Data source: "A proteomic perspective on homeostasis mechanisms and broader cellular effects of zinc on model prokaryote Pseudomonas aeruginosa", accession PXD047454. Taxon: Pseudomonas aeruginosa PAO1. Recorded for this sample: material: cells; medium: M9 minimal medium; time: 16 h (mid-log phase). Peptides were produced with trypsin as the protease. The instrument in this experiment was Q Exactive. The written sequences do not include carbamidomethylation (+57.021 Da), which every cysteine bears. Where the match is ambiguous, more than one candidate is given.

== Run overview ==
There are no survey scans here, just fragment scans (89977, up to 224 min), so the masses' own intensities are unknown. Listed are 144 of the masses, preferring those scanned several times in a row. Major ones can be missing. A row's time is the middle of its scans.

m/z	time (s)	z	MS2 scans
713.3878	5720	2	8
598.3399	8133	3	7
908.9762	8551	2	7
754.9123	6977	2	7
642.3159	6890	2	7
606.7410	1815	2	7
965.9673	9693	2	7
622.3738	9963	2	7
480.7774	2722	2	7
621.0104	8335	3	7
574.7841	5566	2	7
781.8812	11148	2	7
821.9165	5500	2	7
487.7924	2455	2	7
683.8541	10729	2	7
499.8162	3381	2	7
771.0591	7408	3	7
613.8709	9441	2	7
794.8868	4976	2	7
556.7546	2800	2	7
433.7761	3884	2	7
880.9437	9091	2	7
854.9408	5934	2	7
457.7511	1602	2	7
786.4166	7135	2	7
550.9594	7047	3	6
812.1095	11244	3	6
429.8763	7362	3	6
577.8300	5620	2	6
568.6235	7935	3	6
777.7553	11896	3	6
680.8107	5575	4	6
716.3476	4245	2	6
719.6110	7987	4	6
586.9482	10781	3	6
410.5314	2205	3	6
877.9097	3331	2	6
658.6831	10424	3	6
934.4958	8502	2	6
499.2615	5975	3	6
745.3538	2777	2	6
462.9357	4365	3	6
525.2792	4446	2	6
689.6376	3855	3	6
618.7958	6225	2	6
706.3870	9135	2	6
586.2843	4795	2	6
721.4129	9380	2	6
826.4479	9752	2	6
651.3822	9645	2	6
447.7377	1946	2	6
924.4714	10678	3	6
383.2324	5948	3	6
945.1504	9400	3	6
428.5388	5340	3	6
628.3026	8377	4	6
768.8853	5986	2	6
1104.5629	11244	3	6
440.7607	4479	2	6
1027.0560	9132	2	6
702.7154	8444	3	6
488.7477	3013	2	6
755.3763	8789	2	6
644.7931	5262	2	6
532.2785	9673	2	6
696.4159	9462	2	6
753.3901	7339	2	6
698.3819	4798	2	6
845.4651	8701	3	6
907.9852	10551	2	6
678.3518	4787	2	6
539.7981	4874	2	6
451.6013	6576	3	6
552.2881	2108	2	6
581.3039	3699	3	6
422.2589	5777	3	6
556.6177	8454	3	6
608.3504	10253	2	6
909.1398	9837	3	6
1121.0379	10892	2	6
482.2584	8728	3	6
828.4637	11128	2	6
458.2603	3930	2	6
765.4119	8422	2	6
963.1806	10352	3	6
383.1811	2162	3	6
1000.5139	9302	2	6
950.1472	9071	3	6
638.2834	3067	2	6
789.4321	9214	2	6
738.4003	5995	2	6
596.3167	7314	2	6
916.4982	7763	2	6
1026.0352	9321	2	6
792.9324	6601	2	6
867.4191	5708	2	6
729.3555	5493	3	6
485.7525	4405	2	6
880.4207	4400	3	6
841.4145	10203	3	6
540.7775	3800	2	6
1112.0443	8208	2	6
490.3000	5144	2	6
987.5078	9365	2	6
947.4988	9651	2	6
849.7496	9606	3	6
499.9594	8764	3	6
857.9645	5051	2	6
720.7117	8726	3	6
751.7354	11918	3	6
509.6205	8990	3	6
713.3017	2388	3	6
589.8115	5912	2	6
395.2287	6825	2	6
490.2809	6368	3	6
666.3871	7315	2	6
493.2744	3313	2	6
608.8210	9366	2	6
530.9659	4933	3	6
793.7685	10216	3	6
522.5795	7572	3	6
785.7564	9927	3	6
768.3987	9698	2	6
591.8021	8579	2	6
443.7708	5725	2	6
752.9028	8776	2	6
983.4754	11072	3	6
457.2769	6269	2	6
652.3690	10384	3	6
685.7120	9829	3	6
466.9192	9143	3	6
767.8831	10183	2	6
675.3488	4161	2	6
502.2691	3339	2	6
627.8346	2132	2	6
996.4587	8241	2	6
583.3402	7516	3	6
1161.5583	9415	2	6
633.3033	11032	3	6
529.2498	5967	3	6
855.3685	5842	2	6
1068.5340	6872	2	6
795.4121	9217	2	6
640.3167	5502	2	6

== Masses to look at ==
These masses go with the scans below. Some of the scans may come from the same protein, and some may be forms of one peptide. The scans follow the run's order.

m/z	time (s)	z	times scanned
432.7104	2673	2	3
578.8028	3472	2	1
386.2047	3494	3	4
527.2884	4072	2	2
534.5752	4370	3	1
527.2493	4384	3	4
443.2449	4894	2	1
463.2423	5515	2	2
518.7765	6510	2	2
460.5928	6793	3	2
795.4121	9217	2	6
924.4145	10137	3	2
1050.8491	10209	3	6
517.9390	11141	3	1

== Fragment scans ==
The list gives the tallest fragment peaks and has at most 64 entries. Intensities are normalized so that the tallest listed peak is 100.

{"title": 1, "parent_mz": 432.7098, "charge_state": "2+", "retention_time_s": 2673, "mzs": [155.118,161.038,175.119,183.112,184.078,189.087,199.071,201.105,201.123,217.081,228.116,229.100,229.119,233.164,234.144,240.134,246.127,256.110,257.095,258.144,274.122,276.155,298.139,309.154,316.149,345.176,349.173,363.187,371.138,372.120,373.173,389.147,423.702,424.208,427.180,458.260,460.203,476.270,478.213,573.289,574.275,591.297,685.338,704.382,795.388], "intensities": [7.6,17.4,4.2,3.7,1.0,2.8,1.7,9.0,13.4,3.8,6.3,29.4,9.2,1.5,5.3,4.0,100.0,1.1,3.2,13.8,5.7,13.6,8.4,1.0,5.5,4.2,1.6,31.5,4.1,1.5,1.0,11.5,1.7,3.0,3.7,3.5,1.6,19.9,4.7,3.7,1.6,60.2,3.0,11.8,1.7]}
Proposed sequence: CIDLSEK
P(correct): 0.99
Matched peaks: {"246.127": "a2", "591.297": "y5", "363.187": "y3", "476.270": "y4", "258.144": "y2-H2O", "276.155": "y2", "201.123": "internal LS", "704.382": "y6", "389.147": "b3", "229.119": "internal ID", "298.139": "internal DLS-H2O", "274.122": "b2", "316.149": "internal DLS", "345.176": "y3-H2O", "371.138": "b3-H2O", "217.081": "internal SE", "183.112": "internal LS-H2O", "573.289": "y5-H2O", "458.260": "y4-H2O", "189.087": "internal SE-CO", "199.071": "internal SE-H2O", "423.702": "prec-H2O²⁺", "574.275": "y5-NH3", "256.110": "b2-H2O"}

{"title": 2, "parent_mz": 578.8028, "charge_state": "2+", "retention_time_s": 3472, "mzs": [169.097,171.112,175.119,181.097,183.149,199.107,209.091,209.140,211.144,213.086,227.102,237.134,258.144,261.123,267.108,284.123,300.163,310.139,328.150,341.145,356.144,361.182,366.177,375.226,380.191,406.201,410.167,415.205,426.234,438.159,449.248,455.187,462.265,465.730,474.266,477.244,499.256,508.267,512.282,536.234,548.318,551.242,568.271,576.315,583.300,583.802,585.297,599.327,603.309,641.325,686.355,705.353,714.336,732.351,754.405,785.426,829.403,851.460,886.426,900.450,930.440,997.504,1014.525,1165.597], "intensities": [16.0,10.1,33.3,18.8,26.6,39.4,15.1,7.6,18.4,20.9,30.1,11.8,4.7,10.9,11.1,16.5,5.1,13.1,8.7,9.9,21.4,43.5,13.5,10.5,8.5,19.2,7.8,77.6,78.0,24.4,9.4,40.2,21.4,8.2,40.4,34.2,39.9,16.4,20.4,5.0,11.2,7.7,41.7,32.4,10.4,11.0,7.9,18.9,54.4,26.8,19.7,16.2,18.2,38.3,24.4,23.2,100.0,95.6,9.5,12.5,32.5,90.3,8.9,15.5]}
Proposed sequence: AAYPLEHVEK
P(correct): 0.99
Matched peaks: {"851.460": "y7", "997.504": "y8-NH3", "426.234": "y7²⁺", "499.256": "y8-NH3²⁺", "477.244": "internal PLEH", "576.315": "internal PLEHV", "641.325": "y5", "754.405": "y6", "512.282": "y4", "705.353": "internal PLEHVE", "366.177": "internal EHV", "375.226": "y3", "1014.525": "y8", "380.191": "internal LEH", "258.144": "y2-H2O"}
Probably mixed in: LPADGNPAPDVSHSTVR, 3+, precursor 578.29. Ions: y1 175.119, b2 211.144, y4 462.265, b6 568.271, y5 599.327, y6 686.355, y7 785.426, y8 900.450, y11 1165.597

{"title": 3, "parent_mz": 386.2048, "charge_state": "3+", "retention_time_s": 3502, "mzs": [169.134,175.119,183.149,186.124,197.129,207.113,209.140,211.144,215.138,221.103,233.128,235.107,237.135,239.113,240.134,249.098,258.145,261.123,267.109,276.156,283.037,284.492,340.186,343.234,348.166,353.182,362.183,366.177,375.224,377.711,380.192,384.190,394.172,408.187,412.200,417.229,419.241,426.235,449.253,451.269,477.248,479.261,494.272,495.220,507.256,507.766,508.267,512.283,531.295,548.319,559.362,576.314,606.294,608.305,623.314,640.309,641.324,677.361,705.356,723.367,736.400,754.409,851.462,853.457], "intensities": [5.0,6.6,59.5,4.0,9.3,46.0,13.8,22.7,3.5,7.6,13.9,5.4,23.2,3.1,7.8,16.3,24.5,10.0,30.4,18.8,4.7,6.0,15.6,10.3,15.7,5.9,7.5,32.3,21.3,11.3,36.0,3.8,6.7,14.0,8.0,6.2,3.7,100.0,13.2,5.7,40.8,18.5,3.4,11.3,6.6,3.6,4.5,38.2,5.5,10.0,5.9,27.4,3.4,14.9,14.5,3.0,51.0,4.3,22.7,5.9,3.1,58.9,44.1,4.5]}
The same neutral mass as scan 2, in a different charge state. Recurring here: scan 2's y3, y4, y5, y6, y7 and y7²⁺.
Proposed sequence: AAYPLEHVEK
P(correct): 0.99
Matched peaks: {"426.235": "y7²⁺", "754.409": "y6", "641.324": "y5", "851.462": "y7", "477.248": "internal PLEH", "512.283": "y4", "380.192": "internal LEH", "366.177": "internal EHV", "576.314": "internal PLEHV", "258.145": "y2-H2O", "705.356": "internal PLEHVE", "375.224": "y3", "276.156": "y2", "479.261": "internal LEHV", "348.166": "internal EHV-H2O", "340.186": "internal PLE", "623.314": "y5-H2O", "495.220": "internal EHVE", "377.711": "y6²⁺", "362.183": "internal LEH-H2O", "417.229": "y7-H2O²⁺", "284.492": "y7³⁺", "508.267": "y8²⁺ M+1", "507.766": "y8²⁺", "494.272": "y4-H2O", "736.400": "y6-H2O"}

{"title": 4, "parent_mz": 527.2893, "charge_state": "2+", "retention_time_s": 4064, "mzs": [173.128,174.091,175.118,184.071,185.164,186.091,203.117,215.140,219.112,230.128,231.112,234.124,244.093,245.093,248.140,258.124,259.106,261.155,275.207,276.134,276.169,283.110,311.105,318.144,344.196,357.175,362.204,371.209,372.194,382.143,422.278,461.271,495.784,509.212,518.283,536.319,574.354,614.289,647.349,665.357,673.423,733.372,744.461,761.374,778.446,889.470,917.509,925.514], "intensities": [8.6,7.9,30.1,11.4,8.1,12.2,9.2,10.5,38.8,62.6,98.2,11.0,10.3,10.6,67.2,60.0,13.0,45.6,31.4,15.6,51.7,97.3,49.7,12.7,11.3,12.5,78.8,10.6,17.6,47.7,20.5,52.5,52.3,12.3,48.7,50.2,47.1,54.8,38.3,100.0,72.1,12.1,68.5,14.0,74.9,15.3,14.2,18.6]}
Proposed sequence: QFIENFKK
P(correct): 0.99
Matched peaks: {"665.357": "y5", "778.446": "y6", "248.140": "a2", "258.124": "b2-H2O", "614.289": "b5-H2O", "536.319": "y4", "518.283": "prec-H2O²⁺", "647.349": "y5-H2O", "275.207": "y2", "422.278": "y3", "925.514": "y7", "372.194": "b3-NH3", "276.134": "b2", "259.106": "b2-NH3", "357.175": "internal IEN", "371.209": "b3-H2O"}
Probably mixed in: M[+15.9949]YAVIVTGGK, 2+, precursor 527.78. Ions: y3 261.155, b2 311.105, y4 362.204, b3 382.143, y5 461.271, y6 574.354, y7 673.423, y8 744.461

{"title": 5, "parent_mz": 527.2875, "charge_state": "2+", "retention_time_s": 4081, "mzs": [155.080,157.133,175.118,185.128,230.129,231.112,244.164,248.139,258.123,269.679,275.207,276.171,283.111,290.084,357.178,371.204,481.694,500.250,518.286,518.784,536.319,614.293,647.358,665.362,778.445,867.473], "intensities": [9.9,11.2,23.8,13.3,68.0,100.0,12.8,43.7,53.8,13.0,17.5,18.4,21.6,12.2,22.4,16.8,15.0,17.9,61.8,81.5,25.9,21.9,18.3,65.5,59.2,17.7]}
The same precursor as scan 4 and at about the same time. The peaks in common include that scan's y2, y4, y5 and y6.
Proposed sequence: QFIENFKK
P(correct): 0.98
Matched peaks: {"518.784": "prec-NH3²⁺", "665.362": "y5", "518.286": "prec-H2O²⁺", "778.445": "y6", "258.123": "b2-H2O", "248.139": "a2", "536.319": "y4", "357.178": "internal IEN", "614.293": "b5-H2O", "276.171": "internal FK", "647.358": "y5-H2O", "500.250": "b4-H2O", "275.207": "y2", "371.204": "b3-H2O"}

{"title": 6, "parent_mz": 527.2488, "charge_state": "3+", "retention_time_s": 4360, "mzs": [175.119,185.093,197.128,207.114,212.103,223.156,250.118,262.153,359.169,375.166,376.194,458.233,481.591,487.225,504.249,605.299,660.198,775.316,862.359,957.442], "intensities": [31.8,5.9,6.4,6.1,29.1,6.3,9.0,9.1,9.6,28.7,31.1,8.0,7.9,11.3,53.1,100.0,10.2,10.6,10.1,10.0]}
Proposed sequence: VPNYADDSLTQNSR
P(correct): 0.99
Matched peaks: {"605.299": "y5", "504.249": "y4", "175.119": "y1", "376.194": "y3", "212.103": "internal PN", "375.166": "internal PNY", "487.225": "y4-NH3", "775.316": "b7", "862.359": "b8", "957.442": "b9-H2O", "359.169": "y3-NH3", "262.153": "y2", "197.128": "b2"}

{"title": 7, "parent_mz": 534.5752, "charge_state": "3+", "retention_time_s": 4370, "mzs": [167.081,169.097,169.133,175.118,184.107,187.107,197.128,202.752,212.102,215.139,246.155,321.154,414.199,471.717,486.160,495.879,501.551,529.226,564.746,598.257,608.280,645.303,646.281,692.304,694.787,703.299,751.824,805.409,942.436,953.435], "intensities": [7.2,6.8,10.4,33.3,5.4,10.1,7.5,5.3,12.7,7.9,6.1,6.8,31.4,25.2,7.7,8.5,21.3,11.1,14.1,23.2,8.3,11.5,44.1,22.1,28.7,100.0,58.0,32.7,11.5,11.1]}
Proposed sequence: VPNYADDSLTQNSR with a sodium ion in place of a proton (+21.982 Da); the site is not settled
P(correct): 0.90
Matched peaks: {"703.299": "y12²⁺", "751.824": "y13²⁺", "646.281": "y11²⁺", "175.118": "y1", "805.409": "y7", "694.787": "y12-NH3²⁺", "471.717": "y8²⁺", "501.551": "y13³⁺", "564.746": "y10²⁺", "212.102": "internal PN", "942.436": "y8", "529.226": "y9²⁺", "169.133": "a2", "215.139": "internal LT", "197.128": "b2", "184.107": "internal PN-CO"}

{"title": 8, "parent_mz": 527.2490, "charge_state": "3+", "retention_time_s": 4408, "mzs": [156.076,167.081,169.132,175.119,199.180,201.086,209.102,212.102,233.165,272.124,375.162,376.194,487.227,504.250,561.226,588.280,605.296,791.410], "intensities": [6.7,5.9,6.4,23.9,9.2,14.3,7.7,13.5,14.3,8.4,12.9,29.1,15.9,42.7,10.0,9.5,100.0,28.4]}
The same precursor as scan 6. Shared peaks include scan 6's y1, y3, y4 and y5.
Proposed sequence: VPNYADDSLTQNSR
P(correct): 0.90
Matched peaks: {"605.296": "y5", "504.250": "y4", "376.194": "y3", "175.119": "y1", "487.227": "y4-NH3", "212.102": "internal PN", "561.226": "internal PNYAD", "588.280": "y5-NH3", "169.132": "a2"}

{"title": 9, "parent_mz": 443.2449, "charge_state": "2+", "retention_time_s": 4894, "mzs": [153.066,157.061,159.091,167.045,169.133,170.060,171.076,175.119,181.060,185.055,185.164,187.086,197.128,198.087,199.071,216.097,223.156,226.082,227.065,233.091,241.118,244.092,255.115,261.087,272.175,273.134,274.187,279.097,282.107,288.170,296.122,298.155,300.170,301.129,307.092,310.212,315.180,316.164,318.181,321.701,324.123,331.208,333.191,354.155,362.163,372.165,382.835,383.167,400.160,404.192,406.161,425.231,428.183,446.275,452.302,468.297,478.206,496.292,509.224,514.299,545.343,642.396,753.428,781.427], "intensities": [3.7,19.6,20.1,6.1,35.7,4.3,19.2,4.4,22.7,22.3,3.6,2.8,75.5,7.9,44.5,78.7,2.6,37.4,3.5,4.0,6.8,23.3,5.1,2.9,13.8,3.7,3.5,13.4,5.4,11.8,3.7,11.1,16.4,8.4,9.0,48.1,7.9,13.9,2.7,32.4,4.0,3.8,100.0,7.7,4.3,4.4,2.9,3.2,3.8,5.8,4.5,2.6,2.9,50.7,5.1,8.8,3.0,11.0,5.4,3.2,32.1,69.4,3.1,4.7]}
Proposed sequence: NEPVIWK
P(correct): 0.98
Matched peaks: {"333.191": "y2", "216.097": "a2", "197.128": "internal PV", "642.396": "y5", "446.275": "y3", "310.212": "internal PVI", "226.082": "b2-H2O", "169.133": "internal PV-CO", "321.701": "y5²⁺", "545.343": "y4", "244.092": "b2", "159.091": "imm W", "300.170": "internal IW", "316.164": "y2-NH3", "272.175": "internal IW-CO", "496.292": "internal PVIW", "315.180": "y2-H2O", "227.065": "b2-NH3", "753.428": "y6-H2O"}

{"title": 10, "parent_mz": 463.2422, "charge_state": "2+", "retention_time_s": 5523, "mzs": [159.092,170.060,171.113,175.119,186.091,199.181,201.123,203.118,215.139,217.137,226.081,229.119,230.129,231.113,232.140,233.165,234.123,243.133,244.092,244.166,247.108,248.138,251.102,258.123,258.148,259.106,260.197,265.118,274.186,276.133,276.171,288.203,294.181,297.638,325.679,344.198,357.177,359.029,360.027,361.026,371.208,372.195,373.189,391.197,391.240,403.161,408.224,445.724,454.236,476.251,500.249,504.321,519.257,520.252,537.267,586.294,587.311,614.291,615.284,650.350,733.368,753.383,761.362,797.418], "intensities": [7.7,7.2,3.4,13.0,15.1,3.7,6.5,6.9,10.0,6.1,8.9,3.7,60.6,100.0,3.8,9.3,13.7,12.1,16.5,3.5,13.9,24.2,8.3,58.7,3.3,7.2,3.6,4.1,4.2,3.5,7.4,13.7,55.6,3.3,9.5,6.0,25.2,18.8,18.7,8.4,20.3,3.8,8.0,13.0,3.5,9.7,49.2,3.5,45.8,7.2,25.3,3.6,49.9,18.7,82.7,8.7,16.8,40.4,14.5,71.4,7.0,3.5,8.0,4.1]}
Against scan 5, the neutral mass is about 128.09 Da lighter. Moved by the same mass: scan 5's y4 to 408.224 (y3 here), y5 to 537.267 (y4 here), y6 to 650.350 (y5 here).
Proposed sequence: QFIENFK
P(correct): 0.95
Matched peaks: {"537.267": "y4", "650.350": "y5", "258.123": "b2-H2O", "294.181": "y2", "519.257": "y4-H2O", "408.224": "y3", "454.236": "prec-H2O²⁺", "614.291": "b5-H2O", "500.249": "b4-H2O", "357.177": "internal IEN", "248.138": "a2", "371.208": "b3-H2O", "244.092": "internal EN", "391.197": "y3-NH3", "243.133": "internal IE", "215.139": "internal IE-CO", "325.679": "y5²⁺", "226.081": "internal EN-H2O", "761.362": "b6-H2O", "276.171": "y2-H2O", "259.106": "b2-NH3", "797.418": "y6", "372.195": "b3-NH3", "276.133": "b2"}

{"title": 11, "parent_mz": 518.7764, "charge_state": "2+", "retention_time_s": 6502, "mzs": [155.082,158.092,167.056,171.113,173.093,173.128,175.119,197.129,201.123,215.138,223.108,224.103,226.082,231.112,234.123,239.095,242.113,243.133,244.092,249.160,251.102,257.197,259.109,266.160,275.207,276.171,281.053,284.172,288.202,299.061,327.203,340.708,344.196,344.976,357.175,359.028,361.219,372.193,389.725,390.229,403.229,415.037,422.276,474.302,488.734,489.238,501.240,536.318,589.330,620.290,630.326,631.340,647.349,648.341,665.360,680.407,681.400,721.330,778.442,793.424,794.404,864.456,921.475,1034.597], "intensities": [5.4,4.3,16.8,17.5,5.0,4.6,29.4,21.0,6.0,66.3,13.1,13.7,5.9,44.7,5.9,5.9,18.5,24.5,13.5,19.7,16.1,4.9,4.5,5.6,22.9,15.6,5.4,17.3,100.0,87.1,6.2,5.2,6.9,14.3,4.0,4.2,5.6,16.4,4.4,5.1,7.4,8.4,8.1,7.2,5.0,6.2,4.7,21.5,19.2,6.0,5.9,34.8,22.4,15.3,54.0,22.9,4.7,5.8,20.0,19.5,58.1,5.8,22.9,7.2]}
Relative to scan 5, the neutral mass is about 17.02 Da lighter. Recurring here: scan 5's y2, y4, y5 and y6.
Proposed sequence: [-17.0265]-QFIENFKK
P(correct): 0.99
Matched peaks: {"665.360": "y5", "231.112": "a2", "275.207": "y2", "647.349": "y5-H2O", "536.318": "y4", "778.442": "y6", "372.193": "b3", "648.341": "y5-NH3", "422.276": "y3", "344.196": "a3", "257.197": "y2-H2O", "501.240": "b4", "259.109": "b2", "389.725": "y6²⁺", "357.175": "internal IEN"}

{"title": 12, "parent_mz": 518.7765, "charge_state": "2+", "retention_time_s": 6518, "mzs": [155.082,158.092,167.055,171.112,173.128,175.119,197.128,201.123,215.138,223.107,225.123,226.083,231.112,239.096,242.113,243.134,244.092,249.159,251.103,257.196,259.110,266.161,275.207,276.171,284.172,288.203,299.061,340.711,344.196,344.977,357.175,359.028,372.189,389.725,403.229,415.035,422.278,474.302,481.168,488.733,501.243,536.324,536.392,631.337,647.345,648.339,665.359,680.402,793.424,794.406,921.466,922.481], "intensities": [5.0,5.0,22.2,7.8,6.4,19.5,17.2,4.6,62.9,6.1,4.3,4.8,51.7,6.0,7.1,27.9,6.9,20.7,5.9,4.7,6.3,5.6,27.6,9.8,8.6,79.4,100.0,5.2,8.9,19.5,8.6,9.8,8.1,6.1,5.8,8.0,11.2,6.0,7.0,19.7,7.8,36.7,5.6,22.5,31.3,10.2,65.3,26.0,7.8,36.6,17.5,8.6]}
Same precursor as scan 11 and at about the same time. Shared peaks include that scan's b2, b3, b4, y2, y3, y4, y5 and y6²⁺.
Proposed sequence: [-17.0265]-QFIENFKK
P(correct): 0.99
Matched peaks: {"665.359": "y5", "231.112": "a2", "536.324": "y4", "647.345": "y5-H2O", "275.207": "y2", "422.278": "y3", "648.339": "y5-NH3", "344.196": "a3", "357.175": "internal IEN", "372.189": "b3", "501.243": "b4", "259.110": "b2", "389.725": "y6²⁺", "257.196": "y2-H2O"}

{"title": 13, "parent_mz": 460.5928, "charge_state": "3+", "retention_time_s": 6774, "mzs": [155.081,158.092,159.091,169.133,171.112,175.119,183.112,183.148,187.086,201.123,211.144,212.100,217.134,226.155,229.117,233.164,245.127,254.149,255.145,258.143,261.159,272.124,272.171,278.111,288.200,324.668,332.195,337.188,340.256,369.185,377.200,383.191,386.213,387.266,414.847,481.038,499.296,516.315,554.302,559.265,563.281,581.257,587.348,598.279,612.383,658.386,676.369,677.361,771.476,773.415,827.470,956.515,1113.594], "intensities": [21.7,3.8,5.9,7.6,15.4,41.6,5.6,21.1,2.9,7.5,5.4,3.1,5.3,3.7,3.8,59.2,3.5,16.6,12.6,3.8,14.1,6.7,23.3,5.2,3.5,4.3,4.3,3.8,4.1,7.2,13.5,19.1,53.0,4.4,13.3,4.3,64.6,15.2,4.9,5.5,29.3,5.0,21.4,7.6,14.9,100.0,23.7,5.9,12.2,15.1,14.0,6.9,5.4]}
Proposed sequence: AVPGVETNLLNPR
P(correct): 0.99
Matched peaks: {"499.296": "y4", "386.213": "y3", "175.119": "y1", "272.171": "y2", "383.191": "internal PGVE", "254.149": "internal VPG", "171.112": "b2", "612.383": "y5", "827.470": "y7", "255.145": "y2-NH3", "598.279": "internal PGVETN", "369.185": "y3-NH3", "956.515": "y8", "158.092": "y1-NH3"}

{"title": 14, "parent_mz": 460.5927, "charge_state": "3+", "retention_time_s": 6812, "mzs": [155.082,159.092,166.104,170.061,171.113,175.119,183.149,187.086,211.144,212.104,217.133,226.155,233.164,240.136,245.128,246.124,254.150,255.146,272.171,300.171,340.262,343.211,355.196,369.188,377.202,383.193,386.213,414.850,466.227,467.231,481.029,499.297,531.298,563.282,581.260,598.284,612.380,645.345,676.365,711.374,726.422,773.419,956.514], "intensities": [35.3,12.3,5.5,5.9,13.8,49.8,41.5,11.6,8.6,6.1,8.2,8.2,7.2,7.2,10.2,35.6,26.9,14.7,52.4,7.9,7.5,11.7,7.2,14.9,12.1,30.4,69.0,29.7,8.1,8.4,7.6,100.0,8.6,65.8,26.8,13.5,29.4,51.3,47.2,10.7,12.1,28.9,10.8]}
The same precursor as scan 13. Shared peaks include scan 13's b2, y1, y2, y3, y4, y5 and y8.
Proposed sequence: AVPGVETNLLNPR
P(correct): 0.99
Matched peaks: {"499.297": "y4", "386.213": "y3", "272.171": "y2", "175.119": "y1", "383.193": "internal PGVE", "612.380": "y5", "254.150": "internal VPG", "369.188": "y3-NH3", "255.146": "y2-NH3", "171.113": "b2", "598.284": "internal PGVETN", "726.422": "y6", "956.514": "y8"}
Probably mixed in: FPIWTEK, 2+, precursor 460.75. Ions: b2 245.128, y3 377.202, y4 563.282, y5 676.365, y6 773.419

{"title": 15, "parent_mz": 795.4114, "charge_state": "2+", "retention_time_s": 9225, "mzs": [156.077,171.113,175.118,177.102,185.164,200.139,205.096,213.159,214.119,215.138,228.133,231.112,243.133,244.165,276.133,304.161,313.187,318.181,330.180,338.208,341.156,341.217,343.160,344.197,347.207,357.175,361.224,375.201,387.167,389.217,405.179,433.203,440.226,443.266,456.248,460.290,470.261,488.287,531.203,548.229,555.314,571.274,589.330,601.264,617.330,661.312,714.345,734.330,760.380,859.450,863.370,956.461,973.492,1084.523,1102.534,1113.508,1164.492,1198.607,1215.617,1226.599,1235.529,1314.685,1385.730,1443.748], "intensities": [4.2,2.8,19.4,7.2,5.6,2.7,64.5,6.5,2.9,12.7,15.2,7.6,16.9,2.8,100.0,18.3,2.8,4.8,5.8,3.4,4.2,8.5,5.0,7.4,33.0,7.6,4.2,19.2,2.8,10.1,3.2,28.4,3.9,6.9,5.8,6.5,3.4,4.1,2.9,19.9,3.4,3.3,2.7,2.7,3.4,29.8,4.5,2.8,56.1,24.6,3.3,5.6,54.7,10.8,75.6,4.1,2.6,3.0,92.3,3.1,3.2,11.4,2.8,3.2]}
Proposed sequence: FGAVLENVVLDEER
P(correct): 0.99
Matched peaks: {"276.133": "b3", "1215.617": "y10", "1102.534": "y9", "205.096": "b2", "760.380": "y6", "973.492": "y8", "347.207": "a4", "661.312": "y5", "433.203": "y3", "859.450": "y7", "548.229": "y4", "175.118": "y1", "375.201": "b4", "304.161": "y2", "243.133": "internal LE", "228.133": "internal GAV", "215.138": "internal LE-CO", "1314.685": "y11", "1084.523": "y9-H2O", "341.217": "internal GAVL", "357.175": "internal LEN", "177.102": "a2", "213.159": "internal VL", "460.290": "a5", "185.164": "internal VL-CO", "956.461": "y8-NH3", "343.160": "internal ENV", "714.345": "b7-NH3", "488.287": "b5", "617.330": "b6", "531.203": "y4-NH3", "214.119": "internal NV", "171.113": "internal AV", "313.187": "internal NVV", "1385.730": "y12", "589.330": "a6"}

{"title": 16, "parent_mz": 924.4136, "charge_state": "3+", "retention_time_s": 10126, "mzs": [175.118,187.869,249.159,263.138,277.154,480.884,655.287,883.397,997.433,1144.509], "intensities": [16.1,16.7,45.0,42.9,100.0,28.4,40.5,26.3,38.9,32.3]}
Proposed sequence: YLIGDDEHGWGEGVVFNVEGGCYAK
P(correct): 0.60
Other possibilities: anything else (prob. 0.40)
Matched peaks: {"277.154": "b2", "249.159": "a2", "655.287": "y6", "997.433": "y9", "1144.509": "y10", "883.397": "y8"}

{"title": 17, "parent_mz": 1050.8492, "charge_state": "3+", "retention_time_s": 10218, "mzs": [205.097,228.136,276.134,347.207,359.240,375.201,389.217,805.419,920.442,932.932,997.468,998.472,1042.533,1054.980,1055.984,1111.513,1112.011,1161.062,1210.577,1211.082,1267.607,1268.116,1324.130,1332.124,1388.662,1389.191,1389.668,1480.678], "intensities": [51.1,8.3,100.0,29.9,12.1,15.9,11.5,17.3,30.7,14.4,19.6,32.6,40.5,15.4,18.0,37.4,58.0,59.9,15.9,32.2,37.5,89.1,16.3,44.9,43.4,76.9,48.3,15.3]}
Relative to scan 15, this peptide measures about 1560.72 Da heavier. Recurring here: that scan's b2, b3 and b4.
Proposed sequence: FGAVLENVVLDEERVPNYADDSLTQNSR
P(correct): 0.99
Matched peaks: {"276.134": "b3", "1268.116": "y22²⁺ M+1", "1161.062": "y20²⁺", "1112.011": "y19²⁺ M+1", "205.097": "b2", "1332.124": "y23²⁺", "1388.662": "y24²⁺", "1267.607": "y22²⁺", "1111.513": "y19²⁺", "1211.082": "y21²⁺ M+1", "920.442": "y8", "347.207": "a4", "997.468": "y17²⁺", "805.419": "y7", "1324.130": "b24²⁺", "375.201": "b4", "1210.577": "y21²⁺", "1054.980": "y18²⁺", "1480.678": "y13", "932.932": "y16²⁺", "228.136": "internal GAV"}

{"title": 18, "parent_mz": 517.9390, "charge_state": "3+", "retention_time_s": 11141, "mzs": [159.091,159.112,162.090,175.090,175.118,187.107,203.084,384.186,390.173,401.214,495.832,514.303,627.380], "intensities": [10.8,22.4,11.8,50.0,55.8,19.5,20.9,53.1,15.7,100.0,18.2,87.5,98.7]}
Proposed sequence: AMFSVQNFLLPER
P(correct): 0.90
Matched peaks: {"401.214": "y3", "627.380": "y5", "175.118": "y1", "384.186": "y3-NH3", "175.090": "a2", "159.112": "internal SV-CO", "203.084": "b2", "187.107": "internal SV", "390.173": "internal QNF"}

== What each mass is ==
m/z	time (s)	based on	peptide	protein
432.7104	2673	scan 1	CIDLSEK	pckA
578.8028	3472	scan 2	AAYPLEHVEK	pckA
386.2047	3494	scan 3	AAYPLEHVEK	pckA
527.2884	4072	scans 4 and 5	QFIENFKK	pckA
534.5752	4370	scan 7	VPNYADDSLTQNSR with a sodium ion in place of a proton (+21.982 Da) (unlocalised)	pckA
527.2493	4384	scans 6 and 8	VPNYADDSLTQNSR	pckA
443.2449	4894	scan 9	NEPVIWK	pckA
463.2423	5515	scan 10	QFIENFK	pckA
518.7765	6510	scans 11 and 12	[-17.0265]-QFIENFKK	pckA
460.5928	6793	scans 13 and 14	AVPGVETNLLNPR	pckA
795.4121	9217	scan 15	FGAVLENVVLDEER	pckA
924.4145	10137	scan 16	YLIGDDEHGWGEGVVFNVEGGCYAK (uncertain)	pckA, if the peptide is right
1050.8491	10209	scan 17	FGAVLENVVLDEERVPNYADDSLTQNSR	pckA
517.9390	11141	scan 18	AMFSVQNFLLPER	pckA

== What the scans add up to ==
- Scans 1, 2, 3, 4, 5, 6, 7, 8, 9, 10, 11, 12, 13, 14, 15, 17 and 18: 10 peptides of Phosphoenolpyruvate carboxykinase (ATP) (pckA, Q9HTZ7). These scans cover residues 186-198, 261-274, 278-315, 461-473 and 492-499 of its 513 residues. Scan 16 may belong here too.